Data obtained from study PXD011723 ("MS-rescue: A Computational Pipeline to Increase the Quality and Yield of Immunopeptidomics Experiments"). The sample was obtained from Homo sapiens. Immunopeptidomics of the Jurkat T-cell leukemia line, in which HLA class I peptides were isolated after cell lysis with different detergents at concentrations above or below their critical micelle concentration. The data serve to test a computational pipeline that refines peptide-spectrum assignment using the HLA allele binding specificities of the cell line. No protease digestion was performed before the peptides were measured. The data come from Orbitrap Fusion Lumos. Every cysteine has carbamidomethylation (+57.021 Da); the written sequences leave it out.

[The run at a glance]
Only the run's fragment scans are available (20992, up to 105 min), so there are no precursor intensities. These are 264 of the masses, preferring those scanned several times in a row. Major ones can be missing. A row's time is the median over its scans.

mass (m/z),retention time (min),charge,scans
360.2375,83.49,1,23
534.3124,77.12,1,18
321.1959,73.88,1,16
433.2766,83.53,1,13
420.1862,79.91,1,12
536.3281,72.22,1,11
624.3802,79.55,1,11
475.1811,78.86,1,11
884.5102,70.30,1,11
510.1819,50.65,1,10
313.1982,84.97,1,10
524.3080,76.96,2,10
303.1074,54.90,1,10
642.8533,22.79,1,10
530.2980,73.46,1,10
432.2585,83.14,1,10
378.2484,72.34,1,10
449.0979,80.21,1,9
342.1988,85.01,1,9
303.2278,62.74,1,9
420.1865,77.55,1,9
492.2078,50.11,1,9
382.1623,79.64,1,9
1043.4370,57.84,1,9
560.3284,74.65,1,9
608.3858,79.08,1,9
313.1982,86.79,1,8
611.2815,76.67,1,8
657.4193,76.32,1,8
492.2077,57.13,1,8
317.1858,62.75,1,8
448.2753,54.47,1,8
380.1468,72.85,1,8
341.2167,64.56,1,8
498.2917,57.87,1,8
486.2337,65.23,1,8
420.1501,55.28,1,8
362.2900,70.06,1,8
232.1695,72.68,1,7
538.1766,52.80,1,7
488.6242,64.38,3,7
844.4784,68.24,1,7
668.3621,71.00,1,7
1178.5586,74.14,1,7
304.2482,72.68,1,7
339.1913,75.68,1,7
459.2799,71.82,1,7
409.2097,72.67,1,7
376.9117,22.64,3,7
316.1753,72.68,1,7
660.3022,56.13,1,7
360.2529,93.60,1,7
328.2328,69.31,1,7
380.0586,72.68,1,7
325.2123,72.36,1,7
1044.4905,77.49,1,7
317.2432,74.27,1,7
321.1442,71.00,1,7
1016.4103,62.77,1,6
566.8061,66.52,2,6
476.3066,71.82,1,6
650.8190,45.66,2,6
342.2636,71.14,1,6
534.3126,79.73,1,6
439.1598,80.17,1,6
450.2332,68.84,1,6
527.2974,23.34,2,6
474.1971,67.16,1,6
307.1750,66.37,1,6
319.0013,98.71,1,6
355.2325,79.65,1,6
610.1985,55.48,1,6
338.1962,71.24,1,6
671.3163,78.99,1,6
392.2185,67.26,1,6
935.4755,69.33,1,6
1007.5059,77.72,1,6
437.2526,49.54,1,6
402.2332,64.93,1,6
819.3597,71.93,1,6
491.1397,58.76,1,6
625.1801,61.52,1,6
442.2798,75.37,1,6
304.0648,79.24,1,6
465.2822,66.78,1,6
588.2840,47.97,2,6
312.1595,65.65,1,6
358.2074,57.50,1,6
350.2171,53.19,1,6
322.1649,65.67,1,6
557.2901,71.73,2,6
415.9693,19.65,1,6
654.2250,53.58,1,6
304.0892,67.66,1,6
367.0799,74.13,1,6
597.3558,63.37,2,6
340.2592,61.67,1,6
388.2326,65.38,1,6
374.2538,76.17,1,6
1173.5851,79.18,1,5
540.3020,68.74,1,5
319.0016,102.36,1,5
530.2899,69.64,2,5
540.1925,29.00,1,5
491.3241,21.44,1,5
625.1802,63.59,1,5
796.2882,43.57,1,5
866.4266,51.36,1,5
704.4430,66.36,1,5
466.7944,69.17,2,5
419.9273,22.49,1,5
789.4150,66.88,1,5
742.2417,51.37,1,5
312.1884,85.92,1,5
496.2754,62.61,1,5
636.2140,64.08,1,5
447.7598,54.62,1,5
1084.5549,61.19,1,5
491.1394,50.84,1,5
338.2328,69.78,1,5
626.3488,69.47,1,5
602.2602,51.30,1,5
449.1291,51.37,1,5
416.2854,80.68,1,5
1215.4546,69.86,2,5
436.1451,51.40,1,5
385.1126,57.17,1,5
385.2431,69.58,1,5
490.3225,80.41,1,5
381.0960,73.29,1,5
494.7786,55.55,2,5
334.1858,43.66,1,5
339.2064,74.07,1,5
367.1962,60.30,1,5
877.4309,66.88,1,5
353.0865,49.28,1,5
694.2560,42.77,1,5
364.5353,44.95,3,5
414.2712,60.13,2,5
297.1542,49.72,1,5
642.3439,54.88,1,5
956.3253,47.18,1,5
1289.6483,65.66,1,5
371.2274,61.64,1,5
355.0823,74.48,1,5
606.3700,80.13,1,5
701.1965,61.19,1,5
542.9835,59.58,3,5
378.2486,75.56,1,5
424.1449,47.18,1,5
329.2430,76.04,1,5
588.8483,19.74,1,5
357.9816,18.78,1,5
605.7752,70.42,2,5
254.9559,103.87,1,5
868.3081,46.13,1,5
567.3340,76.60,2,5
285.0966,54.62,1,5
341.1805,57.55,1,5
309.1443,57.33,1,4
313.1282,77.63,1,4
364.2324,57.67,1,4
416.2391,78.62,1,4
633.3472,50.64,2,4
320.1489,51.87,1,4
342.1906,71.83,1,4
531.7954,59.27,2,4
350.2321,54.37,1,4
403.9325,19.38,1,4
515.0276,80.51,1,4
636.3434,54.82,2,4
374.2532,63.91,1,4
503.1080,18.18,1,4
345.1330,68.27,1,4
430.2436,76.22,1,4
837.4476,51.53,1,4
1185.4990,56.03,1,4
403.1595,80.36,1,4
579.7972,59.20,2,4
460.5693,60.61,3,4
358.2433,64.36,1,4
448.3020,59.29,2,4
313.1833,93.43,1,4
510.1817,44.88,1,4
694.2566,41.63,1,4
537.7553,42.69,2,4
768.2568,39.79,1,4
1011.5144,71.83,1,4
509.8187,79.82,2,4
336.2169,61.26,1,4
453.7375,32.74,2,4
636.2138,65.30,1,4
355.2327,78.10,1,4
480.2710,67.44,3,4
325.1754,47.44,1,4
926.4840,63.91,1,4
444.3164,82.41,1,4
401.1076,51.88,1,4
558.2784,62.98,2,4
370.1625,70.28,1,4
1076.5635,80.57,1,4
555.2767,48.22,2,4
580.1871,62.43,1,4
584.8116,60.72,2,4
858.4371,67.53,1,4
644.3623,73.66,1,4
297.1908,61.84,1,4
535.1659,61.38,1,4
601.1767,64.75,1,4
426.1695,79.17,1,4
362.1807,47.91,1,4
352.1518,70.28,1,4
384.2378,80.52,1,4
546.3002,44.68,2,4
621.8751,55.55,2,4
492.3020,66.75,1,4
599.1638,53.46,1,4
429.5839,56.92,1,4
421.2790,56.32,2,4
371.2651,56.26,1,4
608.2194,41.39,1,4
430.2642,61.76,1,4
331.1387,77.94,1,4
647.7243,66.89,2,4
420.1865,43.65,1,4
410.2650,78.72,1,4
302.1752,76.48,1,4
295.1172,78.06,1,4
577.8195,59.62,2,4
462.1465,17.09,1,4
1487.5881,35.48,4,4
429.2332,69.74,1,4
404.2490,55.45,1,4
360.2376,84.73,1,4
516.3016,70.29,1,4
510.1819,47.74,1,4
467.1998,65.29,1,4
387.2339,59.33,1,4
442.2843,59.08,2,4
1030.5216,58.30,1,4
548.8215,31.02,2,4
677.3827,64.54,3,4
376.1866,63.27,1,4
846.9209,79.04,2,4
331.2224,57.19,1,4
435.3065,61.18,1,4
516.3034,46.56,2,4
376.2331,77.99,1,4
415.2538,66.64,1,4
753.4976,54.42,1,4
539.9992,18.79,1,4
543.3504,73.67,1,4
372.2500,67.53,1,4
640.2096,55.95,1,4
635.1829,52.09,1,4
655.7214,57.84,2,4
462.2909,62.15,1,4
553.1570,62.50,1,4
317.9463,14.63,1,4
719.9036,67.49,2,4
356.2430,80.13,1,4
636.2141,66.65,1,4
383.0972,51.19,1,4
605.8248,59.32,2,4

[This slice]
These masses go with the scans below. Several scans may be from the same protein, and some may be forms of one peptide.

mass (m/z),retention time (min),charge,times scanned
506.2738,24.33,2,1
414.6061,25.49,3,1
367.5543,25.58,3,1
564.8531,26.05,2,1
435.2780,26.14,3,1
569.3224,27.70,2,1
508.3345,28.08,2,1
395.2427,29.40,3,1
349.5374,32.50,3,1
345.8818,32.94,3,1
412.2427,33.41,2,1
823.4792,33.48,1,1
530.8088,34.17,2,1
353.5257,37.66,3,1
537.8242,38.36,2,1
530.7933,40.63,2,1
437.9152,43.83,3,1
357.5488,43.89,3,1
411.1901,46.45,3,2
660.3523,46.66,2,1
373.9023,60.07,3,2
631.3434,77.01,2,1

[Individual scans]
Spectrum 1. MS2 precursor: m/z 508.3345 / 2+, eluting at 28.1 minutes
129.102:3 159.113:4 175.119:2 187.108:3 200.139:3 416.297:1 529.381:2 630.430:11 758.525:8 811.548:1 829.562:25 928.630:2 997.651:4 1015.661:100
Peak identities: 175.12 is y1 | 416.30 is y3 | 529.38 is y4 | 630.43 is y5 | 758.53 is y6 | 829.56 is y7 | 928.63 is y8 | 187.11 is b2 | 811.55 is y7-H2O | 159.11 is a2 | 1015.66 is parent
First choice: SVAKTILKR
Confidence: firm, 99%

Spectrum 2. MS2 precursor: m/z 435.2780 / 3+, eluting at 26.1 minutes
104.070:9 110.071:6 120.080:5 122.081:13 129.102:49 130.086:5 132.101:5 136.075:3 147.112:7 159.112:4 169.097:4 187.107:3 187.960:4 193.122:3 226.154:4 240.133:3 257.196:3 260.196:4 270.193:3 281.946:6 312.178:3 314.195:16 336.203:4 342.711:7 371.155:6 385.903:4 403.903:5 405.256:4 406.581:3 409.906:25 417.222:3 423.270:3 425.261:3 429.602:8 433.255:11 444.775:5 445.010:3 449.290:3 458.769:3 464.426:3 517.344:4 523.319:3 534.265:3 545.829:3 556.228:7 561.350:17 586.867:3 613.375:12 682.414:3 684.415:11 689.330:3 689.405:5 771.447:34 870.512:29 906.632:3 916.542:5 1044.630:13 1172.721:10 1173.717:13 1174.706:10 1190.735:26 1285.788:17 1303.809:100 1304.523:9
Peak identities: 132.10 is y1 | 260.20 is y2 | 270.19 is b2 | 433.26 is b3 | 561.35 is b4 | 689.41 is b5 | 916.54 is b7 | 458.77 is b7 2+ | 1044.63 is b8 | 1172.72 is b9 | 586.87 is b9 2+ | 336.20 is b5-H2O 2+ | 405.26 is a3 | 429.60 is parent-NH3 3+ | 136.08 is imm. Y | 1173.72 is b9 isotope
First choice: RLYKQQVKKL
Confidence: firm, 99%

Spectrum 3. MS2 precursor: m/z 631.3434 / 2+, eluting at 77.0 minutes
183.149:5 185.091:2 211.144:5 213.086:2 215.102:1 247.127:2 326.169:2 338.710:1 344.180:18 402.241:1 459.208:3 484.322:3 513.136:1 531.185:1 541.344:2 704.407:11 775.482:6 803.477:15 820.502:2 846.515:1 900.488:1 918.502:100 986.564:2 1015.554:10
Peak identities: 247.13 is y2 | 344.18 is y3 | 459.21 is y4 | 484.32 is b4 | 541.34 is b5 | 704.41 is b6 | 803.48 is b7 | 402.24 is b7 2+ | 918.50 is b8 | 1015.55 is b9 | 326.17 is y3-H2O | 900.49 is b8-H2O | 775.48 is a7 | 183.15 is int(PL-CO) | 185.09 is int(DP-CO) | 211.14 is int(PL) | 213.09 is int(DP) | 215.10 is int(VD)
First choice: TRLLGYVDPLD
Confidence: firm, 99%

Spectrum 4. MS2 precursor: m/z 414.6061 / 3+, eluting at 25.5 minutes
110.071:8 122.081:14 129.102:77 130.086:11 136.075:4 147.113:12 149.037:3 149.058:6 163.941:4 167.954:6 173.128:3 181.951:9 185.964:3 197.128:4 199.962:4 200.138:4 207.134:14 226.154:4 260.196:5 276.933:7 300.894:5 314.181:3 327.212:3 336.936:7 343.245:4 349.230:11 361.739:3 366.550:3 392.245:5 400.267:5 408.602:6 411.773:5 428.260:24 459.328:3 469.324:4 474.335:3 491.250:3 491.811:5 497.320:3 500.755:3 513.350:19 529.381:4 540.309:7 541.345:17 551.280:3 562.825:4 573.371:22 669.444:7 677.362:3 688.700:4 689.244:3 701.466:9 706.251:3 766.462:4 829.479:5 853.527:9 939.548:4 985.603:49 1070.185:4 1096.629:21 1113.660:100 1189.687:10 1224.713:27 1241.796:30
Peak identities: 147.11 is y1 | 260.20 is y2 | 459.33 is y4 | 573.37 is y5 | 701.47 is y6 | 327.21 is b3 | 428.26 is b4 | 541.35 is b5 | 669.44 is b6 | 392.25 is b7 2+ | 491.81 is b9 2+ | 129.10 is y1-H2O | 130.09 is y1-NH3 | 766.46 is b7-NH3 | 400.27 is a4 | 513.35 is a5 | 408.60 is parent-H2O 3+ | 1241.80 is parent
First choice: RVATLKNAKLK
Confidence: firm, 99%

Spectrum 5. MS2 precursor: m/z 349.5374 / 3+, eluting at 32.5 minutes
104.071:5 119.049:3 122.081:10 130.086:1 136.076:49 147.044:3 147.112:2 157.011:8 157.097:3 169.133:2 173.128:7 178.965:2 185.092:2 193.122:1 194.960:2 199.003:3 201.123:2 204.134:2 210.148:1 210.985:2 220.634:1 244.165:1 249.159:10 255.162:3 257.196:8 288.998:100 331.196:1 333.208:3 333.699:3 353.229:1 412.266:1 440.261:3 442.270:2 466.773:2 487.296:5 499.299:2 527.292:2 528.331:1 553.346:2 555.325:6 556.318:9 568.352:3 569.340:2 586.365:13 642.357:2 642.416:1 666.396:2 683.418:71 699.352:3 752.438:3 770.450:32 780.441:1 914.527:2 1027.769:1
Peak identities: 147.11 is y1 | 244.17 is y2 | 331.20 is y3 | 487.30 is y4 | 586.37 is y5 | 683.42 is y6 | 770.45 is y7 | 442.27 is y8 2+ | 130.09 is y1-NH3 | 157.10 is y3-H2O 2+ | 568.35 is y5-H2O | 569.34 is y5-NH3 | 666.40 is y6-NH3 | 333.21 is y6-H2O 2+ | 333.70 is y6-NH3 2+ | 752.44 is y7-H2O | 249.16 is a2 | 173.13 is int(LS-CO) | 185.09 is int(SP) | 201.12 is int(LS) | 353.23 is int(PVR) | 440.26 is int(SPVR) | 136.08 is imm. Y
First choice: YLSPVRSPK
Confidence: firm, 99%

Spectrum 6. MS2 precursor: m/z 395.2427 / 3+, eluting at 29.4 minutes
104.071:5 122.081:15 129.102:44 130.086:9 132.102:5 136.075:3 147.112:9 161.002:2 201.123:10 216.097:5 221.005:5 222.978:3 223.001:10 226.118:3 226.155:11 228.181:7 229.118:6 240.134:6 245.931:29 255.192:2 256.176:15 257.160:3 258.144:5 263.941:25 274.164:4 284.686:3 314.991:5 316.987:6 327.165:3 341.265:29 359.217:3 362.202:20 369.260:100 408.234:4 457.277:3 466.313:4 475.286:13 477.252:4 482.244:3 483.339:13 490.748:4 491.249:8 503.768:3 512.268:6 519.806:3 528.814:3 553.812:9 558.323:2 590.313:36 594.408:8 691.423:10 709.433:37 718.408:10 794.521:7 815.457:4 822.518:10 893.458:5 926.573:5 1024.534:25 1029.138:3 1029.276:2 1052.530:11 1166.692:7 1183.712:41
Peak identities: 147.11 is y1 | 362.20 is y3 | 475.29 is y4 | 590.31 is y5 | 718.41 is y6 | 815.46 is y7 | 408.23 is y7 2+ | 256.18 is b2 | 369.26 is b3 | 466.31 is b4 | 594.41 is b5 | 709.43 is b6 | 822.52 is b7 | 129.10 is y1-H2O | 130.09 is y1-NH3 | 257.16 is y2-H2O | 258.14 is y2-NH3 | 457.28 is y4-H2O | 691.42 is b6-H2O | 228.18 is a2 | 341.27 is a3 | 794.52 is a7 | 1183.71 is parent | 201.12 is int(LS) | 216.10 is int(SQ) | 226.16 is int(PK) | 229.12 is int(DL)
First choice: RVLPKDLSQK
Confidence: firm, 99%

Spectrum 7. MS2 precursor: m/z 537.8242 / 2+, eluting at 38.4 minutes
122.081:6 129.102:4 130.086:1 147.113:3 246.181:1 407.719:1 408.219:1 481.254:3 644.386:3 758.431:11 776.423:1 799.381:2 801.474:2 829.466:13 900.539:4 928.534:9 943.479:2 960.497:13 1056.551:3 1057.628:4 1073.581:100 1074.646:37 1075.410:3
Peak identities: 147.11 is y1 | 246.18 is y2 | 644.39 is b5 | 758.43 is b6 | 829.47 is b7 | 928.53 is b8 | 129.10 is y1-H2O | 130.09 is y1-NH3 | 801.47 is a7 | 900.54 is a8 | 1074.65 is parent
First choice: RILFNNAVK
Confidence: firm, 98%

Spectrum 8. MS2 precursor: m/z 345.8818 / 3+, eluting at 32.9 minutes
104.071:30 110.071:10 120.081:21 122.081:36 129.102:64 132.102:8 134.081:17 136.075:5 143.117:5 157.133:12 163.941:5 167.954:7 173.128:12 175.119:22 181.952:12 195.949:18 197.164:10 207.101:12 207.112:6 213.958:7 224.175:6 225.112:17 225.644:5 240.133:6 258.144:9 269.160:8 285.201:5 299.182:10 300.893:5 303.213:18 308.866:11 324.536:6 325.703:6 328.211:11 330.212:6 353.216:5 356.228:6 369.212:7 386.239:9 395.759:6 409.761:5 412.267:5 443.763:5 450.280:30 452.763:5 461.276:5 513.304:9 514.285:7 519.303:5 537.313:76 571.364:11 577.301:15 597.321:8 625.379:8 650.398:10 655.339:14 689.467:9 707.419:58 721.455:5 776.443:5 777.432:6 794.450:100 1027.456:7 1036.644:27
Peak identities: 175.12 is y1 | 303.21 is y2 | 450.28 is y3 | 225.64 is y3 2+ | 537.31 is y4 | 269.16 is y4 2+ | 650.40 is y5 | 325.70 is y5 2+ | 707.42 is y6 | 794.45 is y7 | 386.24 is b4 | 285.20 is y2-H2O | 519.30 is y4-H2O | 776.44 is y7-H2O | 224.18 is b2-H2O | 369.21 is b4-NH3 | 240.13 is int(LSG-H2O) | 258.14 is int(LSG) | 120.08 is imm. F
First choice: KLSGLSFKR
Confidence: firm, 99%

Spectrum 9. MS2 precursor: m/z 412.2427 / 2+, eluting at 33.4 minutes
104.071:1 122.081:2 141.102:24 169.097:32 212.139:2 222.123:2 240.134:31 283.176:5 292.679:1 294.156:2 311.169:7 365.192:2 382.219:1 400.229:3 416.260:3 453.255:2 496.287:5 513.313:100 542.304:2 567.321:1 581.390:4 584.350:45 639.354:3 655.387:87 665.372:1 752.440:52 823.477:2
Peak identities: 416.26 is y4 | 513.31 is y5 | 584.35 is y6 | 292.68 is y6 2+ | 655.39 is y7 | 752.44 is y8 | 169.10 is b2 | 240.13 is b3 | 311.17 is b4 | 496.29 is y5-NH3 | 567.32 is y6-NH3 | 222.12 is b3-H2O | 141.10 is a2 | 212.14 is a3 | 283.18 is a4 | 823.48 is parent | 382.22 is int(PGAR)
First choice: APAAPGARL
Confidence: fair, 65%
Other candidates: APAAPGRAL [speculative, 15%]; APAAPRLQ [speculative, 10%]

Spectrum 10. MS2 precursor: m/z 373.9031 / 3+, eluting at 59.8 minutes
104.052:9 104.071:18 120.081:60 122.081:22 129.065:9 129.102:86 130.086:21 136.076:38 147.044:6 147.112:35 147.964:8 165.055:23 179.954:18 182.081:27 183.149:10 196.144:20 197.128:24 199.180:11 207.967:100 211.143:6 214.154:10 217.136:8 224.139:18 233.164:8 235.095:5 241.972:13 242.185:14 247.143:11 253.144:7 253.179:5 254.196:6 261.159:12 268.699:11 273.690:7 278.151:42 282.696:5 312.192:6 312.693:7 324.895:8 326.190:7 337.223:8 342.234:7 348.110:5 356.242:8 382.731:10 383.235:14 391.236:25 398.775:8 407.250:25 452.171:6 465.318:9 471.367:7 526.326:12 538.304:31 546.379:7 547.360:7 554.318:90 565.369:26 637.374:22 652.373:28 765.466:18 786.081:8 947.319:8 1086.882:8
Peak identities: no assignments
First choice: no peptide assigned

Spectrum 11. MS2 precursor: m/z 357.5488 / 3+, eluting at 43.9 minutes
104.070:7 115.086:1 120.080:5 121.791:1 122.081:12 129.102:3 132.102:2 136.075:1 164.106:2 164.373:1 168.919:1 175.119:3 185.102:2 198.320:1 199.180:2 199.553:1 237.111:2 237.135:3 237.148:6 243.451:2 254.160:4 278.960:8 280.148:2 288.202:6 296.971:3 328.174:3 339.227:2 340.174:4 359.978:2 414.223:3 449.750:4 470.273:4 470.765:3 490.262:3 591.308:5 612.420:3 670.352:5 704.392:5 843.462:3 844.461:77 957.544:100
Peak identities: 132.10 is y1 | 288.20 is y2 | 490.26 is y4 | 591.31 is y5 | 704.39 is y6 | 957.54 is y8 | 470.27 is b8 2+ | 843.46 is y7-NH3 | 470.77 is y8-NH3 2+ | 175.12 is b3-H2O 2+ | 254.16 is int(PR) | 670.35 is int(PRITSD)
First choice: IPRITSDRL
Confidence: good, 90%
Other candidates: PRITSDRLL [speculative, 10%]

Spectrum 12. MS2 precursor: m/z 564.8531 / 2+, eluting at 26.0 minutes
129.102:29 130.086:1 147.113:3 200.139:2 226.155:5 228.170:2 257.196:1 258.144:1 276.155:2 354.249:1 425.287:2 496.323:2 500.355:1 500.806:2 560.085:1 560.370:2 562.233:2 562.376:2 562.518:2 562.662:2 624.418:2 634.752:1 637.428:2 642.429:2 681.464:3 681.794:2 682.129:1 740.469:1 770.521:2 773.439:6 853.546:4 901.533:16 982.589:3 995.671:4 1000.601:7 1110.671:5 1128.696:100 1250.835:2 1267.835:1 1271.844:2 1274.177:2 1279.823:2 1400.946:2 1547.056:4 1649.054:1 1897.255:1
Peak identities: 147.11 is y1 | 276.16 is y2 | 773.44 is y7 | 901.53 is y8 | 1000.60 is y9 | 500.81 is y9 2+ | 228.17 is b2 | 740.47 is b7 | 853.55 is b8 | 982.59 is b9 | 129.10 is y1-H2O | 130.09 is y1-NH3 | 258.14 is y2-H2O | 425.29 is b4-H2O | 1128.70 is parent
First choice: KVKSSPLIEK
Confidence: firm, 99%

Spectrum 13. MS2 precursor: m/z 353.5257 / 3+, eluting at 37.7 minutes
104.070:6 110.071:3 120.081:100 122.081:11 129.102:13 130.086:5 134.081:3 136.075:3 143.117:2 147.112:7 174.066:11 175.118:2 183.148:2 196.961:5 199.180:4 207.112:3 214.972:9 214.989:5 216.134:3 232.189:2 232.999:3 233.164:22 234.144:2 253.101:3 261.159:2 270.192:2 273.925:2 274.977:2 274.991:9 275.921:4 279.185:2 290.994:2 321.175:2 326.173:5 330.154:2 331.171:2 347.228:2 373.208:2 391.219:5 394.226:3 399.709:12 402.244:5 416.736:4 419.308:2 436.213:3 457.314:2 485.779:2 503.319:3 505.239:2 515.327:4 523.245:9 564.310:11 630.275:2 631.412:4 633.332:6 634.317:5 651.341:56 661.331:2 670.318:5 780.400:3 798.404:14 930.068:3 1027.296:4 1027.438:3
Peak identities: 147.11 is y1 | 234.14 is y2 | 321.18 is y3 | 564.31 is y5 | 651.34 is y6 | 326.17 is y6 2+ | 798.40 is y7 | 399.71 is y7 2+ | 261.16 is b2 | 129.10 is y1-H2O | 130.09 is y1-NH3 | 216.13 is y2-H2O | 633.33 is y6-H2O | 634.32 is y6-NH3 | 780.40 is y7-H2O | 233.16 is a2 | 331.17 is int(SSR) | 120.08 is imm. F
First choice: FLFSSRSSK
Confidence: firm, 99%

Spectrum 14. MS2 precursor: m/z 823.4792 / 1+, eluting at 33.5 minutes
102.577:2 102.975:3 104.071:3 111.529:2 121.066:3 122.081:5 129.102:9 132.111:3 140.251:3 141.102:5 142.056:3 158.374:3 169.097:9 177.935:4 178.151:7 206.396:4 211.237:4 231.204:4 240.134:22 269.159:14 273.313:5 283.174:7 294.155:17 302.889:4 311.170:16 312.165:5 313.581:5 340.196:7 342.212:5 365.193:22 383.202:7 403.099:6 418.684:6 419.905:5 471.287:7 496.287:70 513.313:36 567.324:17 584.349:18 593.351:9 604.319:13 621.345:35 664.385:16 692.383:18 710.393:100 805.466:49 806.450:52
Peak identities: 513.31 is y5 | 584.35 is y6 | 169.10 is b2 | 240.13 is b3 | 311.17 is b4 | 621.35 is b7 | 692.38 is b8 | 496.29 is y5-NH3 | 567.32 is y6-NH3 | 604.32 is b7-NH3 | 141.10 is a2 | 283.17 is a4 | 593.35 is a7 | 664.39 is a8 | 805.47 is parent-H2O | 806.45 is parent-NH3
First choice: APAAPGRAL
Confidence: good, 95%

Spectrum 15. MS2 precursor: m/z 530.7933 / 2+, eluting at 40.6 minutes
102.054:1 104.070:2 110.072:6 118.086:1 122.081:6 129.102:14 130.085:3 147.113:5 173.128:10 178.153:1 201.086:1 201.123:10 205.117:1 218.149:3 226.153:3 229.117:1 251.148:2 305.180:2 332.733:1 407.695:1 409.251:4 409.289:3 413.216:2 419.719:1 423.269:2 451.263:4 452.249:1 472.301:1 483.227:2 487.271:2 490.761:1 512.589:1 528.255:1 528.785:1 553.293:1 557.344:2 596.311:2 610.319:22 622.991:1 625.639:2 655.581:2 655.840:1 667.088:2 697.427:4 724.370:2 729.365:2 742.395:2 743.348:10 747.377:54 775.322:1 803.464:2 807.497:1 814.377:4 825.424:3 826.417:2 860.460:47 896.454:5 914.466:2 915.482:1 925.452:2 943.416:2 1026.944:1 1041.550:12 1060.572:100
Peak identities: 147.11 is y1 | 218.15 is y2 | 305.18 is y3 | 452.25 is y4 | 553.29 is y5 | 610.32 is y6 | 747.38 is y7 | 860.46 is y8 | 487.27 is y9 2+ | 201.12 is b2 | 451.26 is b4 | 914.47 is b9 | 129.10 is y1-H2O | 130.09 is y1-NH3 | 729.37 is y7-H2O | 825.42 is b8-H2O | 413.22 is b8-H2O 2+ | 896.45 is b9-H2O | 173.13 is a2 | 423.27 is a4 | 1060.57 is parent | 251.15 is int(LH) | 110.07 is imm. H
First choice: SLLHGTFSAK
Confidence: firm, 99%

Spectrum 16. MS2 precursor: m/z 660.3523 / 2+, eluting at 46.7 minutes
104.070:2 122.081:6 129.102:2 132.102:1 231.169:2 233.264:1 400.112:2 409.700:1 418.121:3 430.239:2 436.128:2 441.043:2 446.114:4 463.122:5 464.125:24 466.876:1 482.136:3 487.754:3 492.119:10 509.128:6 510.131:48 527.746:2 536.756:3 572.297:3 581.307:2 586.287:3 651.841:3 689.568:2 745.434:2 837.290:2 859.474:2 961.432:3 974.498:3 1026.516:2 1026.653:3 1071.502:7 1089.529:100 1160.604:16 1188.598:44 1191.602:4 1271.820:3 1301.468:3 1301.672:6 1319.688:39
Peak identities: 132.10 is y1 | 231.17 is y2 | 1191.60 is y10 | 745.43 is b6 | 859.47 is b7 | 430.24 is b7 2+ | 974.50 is b8 | 487.75 is b8 2+ | 1089.53 is b9 | 1188.60 is b10 | 536.76 is b9-NH3 2+ | 586.29 is b10-NH3 2+ | 1160.60 is a10 | 651.84 is parent-NH3 2+ | 1319.69 is parent
First choice: KPRLSYNDDVL
Confidence: firm, 99%

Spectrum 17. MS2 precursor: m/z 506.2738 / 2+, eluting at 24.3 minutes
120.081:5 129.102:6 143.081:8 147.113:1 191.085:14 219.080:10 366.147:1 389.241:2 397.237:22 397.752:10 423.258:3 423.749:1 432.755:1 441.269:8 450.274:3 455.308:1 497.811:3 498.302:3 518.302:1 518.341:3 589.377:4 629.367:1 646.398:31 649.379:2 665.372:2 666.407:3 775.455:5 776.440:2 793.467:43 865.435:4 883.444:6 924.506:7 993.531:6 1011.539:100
Peak identities: 147.11 is y1 | 518.34 is y4 | 589.38 is y5 | 646.40 is y6 | 793.47 is y7 | 397.24 is y7 2+ | 924.51 is y8 | 219.08 is b2 | 366.15 is b3 | 865.44 is b8 | 129.10 is y1-H2O | 629.37 is y6-NH3 | 775.46 is y7-H2O | 776.44 is y7-NH3 | 191.09 is a2 | 1011.54 is parent | 120.08 is imm. F
First choice: SMFGASRKK
Confidence: firm, 99%

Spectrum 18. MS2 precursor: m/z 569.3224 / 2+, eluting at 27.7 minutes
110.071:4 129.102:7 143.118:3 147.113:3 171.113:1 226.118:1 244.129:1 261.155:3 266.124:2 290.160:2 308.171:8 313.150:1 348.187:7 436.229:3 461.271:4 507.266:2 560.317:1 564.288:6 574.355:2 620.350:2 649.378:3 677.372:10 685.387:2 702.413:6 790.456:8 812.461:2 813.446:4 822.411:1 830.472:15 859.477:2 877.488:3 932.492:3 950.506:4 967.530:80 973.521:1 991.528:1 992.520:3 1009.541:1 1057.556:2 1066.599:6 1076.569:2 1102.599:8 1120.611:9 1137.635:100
Peak identities: 147.11 is y1 | 261.16 is y2 | 348.19 is y3 | 461.27 is y4 | 574.36 is y5 | 702.41 is y6 | 830.47 is y7 | 967.53 is y8 | 1066.60 is y9 | 171.11 is b2 | 308.17 is b3 | 436.23 is b4 | 564.29 is b5 | 677.37 is b6 | 790.46 is b7 | 877.49 is b8 | 991.53 is b9 | 129.10 is y1-H2O | 244.13 is y2-NH3 | 685.39 is y6-NH3 | 812.46 is y7-H2O | 813.45 is y7-NH3 | 950.51 is y8-NH3 | 290.16 is b3-H2O | 859.48 is b8-H2O | 973.52 is b9-H2O | 143.12 is a2 | 649.38 is a6 | 560.32 is parent-H2O 2+ | 1137.64 is parent | 266.12 is int(HQ) | 507.27 is int(HQQI) | 110.07 is imm. H
First choice: AVHQQILSNK
Confidence: firm, 99%

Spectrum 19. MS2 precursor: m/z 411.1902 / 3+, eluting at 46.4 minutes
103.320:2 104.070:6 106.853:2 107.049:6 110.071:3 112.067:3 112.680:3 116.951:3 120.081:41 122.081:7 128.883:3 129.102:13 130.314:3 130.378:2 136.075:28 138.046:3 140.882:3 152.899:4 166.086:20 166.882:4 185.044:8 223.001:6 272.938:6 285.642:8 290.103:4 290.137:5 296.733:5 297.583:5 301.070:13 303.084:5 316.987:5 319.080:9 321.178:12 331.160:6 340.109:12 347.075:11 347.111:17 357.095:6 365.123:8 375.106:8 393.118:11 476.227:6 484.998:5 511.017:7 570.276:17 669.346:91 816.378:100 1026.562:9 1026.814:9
Peak identities: 166.09 is y1 | 570.28 is b4 | 285.64 is b4 2+ | 669.35 is b5 | 816.38 is b6 | 110.07 is imm. H | 120.08 is imm. F | 136.08 is imm. Y
First choice: FRHEVM(ox)YSF
Confidence: firm, 99%

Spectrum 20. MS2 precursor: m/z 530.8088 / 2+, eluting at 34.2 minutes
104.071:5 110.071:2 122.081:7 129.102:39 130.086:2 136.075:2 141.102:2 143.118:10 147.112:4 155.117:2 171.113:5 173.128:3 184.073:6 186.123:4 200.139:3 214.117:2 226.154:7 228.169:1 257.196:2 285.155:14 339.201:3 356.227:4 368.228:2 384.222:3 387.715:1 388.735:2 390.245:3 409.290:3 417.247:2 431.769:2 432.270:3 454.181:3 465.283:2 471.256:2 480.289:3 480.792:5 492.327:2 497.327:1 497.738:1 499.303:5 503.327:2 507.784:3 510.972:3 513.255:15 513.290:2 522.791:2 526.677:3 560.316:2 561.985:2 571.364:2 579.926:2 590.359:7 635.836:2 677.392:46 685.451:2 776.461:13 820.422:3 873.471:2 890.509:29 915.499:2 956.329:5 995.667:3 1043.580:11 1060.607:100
Peak identities: 147.11 is y1 | 390.25 is y3 | 503.33 is y4 | 590.36 is y5 | 677.39 is y6 | 339.20 is y6 2+ | 776.46 is y7 | 388.74 is y7 2+ | 890.51 is y8 | 171.11 is b2 | 285.16 is b3 | 384.22 is b4 | 471.26 is b5 | 129.10 is y1-H2O | 130.09 is y1-NH3 | 873.47 is y8-NH3 | 143.12 is a2 | 356.23 is a4 | 1060.61 is parent
First choice: GLNVSSISRK
Confidence: firm, 99%

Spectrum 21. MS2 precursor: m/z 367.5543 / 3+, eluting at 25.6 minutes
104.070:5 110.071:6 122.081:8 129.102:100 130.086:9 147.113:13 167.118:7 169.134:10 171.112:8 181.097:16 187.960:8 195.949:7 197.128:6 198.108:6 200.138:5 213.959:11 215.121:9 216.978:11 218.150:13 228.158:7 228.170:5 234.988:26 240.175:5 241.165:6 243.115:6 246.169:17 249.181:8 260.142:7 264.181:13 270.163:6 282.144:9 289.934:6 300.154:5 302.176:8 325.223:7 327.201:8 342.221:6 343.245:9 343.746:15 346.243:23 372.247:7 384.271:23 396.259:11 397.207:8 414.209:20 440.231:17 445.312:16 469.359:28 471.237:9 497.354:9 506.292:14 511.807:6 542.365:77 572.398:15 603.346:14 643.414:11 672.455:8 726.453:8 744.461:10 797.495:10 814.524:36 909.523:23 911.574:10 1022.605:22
Peak identities: 147.11 is y1 | 218.15 is y2 | 346.24 is y3 | 445.31 is y4 | 542.37 is y5 | 643.41 is y6 | 744.46 is y7 | 260.14 is b2 | 129.10 is y1-H2O | 130.09 is y1-NH3 | 200.14 is y2-H2O | 726.45 is y7-H2O | 243.12 is b2-NH3 | 440.23 is b4-H2O | 282.14 is int(PTT-H2O) | 300.15 is int(PTT) | 325.22 is int(PVK) | 396.26 is int(PVKA) | 397.21 is int(PTTP)
First choice: KMPTTPVKAK
Confidence: firm, 99%

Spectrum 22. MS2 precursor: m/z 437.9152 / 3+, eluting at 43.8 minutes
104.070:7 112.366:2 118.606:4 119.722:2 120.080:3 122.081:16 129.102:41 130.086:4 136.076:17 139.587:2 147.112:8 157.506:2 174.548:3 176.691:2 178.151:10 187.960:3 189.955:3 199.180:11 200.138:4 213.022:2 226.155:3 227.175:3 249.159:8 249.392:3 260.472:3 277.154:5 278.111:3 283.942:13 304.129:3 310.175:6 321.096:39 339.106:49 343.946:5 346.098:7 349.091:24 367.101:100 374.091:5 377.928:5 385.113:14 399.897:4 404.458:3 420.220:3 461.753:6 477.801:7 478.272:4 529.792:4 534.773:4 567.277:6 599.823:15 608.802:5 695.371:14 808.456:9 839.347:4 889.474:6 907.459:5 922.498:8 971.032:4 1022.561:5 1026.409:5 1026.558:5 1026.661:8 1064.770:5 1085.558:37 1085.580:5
Peak identities: 147.11 is y1 | 310.18 is y2 | 567.28 is y4 | 695.37 is y5 | 808.46 is y6 | 922.50 is y7 | 461.75 is y7 2+ | 1085.56 is y8 | 599.82 is y9 2+ | 227.18 is b2 | 129.10 is y1-H2O | 130.09 is y1-NH3 | 534.77 is y8-NH3 2+ | 199.18 is a2 | 136.08 is imm. Y
First choice: ILYNIKQEYK
Confidence: firm, 99%

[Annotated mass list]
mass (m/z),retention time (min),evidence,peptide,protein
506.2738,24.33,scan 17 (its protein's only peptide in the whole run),SMFGASRKK,CNOT2 (rests on one peptide)
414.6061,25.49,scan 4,RVATLKNAKLK,KCTD9
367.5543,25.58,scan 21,KMPTTPVKAK,TBC1D22A
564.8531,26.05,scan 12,KVKSSPLIEK,RCSD1
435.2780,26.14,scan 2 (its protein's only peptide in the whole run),RLYKQQVKKL,CEP70 (rests on one peptide)
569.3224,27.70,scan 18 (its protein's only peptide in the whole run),AVHQQILSNK,NME6 (rests on one peptide)
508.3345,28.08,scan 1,SVAKTILKR,MOB1A (or a close relative)
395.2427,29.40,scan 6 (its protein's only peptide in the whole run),RVLPKDLSQK,BSDC1 (rests on one peptide)
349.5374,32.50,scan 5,YLSPVRSPK,RB1
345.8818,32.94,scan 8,KLSGLSFKR,MARCKSL1
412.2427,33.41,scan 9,APAAPGARL (uncertain),-
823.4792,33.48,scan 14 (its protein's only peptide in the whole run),APAAPGRAL,TAL1 (rests on one peptide)
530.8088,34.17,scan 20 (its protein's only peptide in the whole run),GLNVSSISRK,SARNP (rests on one peptide)
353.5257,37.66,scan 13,FLFSSRSSK,MOB1A
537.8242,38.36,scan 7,RILFNNAVK,ASNS
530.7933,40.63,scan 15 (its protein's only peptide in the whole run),SLLHGTFSAK,TRMT6 (rests on one peptide)
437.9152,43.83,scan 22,ILYNIKQEYK,AKIRIN2
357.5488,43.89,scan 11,IPRITSDRL,DPYSL2 (or a close relative)
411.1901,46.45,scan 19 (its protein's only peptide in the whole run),FRHEVM(ox)YSF,USP20 (rests on one peptide)
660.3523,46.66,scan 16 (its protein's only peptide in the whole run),KPRLSYNDDVL,ZNRF1 (rests on one peptide)
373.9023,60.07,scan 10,unassigned,-
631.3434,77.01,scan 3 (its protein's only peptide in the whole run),TRLLGYVDPLD,PEMT (rests on one peptide)

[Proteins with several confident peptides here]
- Scans 1 and 13: 2 peptides of MOB kinase activator 1A (MOB1A, Q9H8S9). These scans cover residues 3-11 and 146-154 of its 216 residues. 1 of the peptides could also come from a close relative.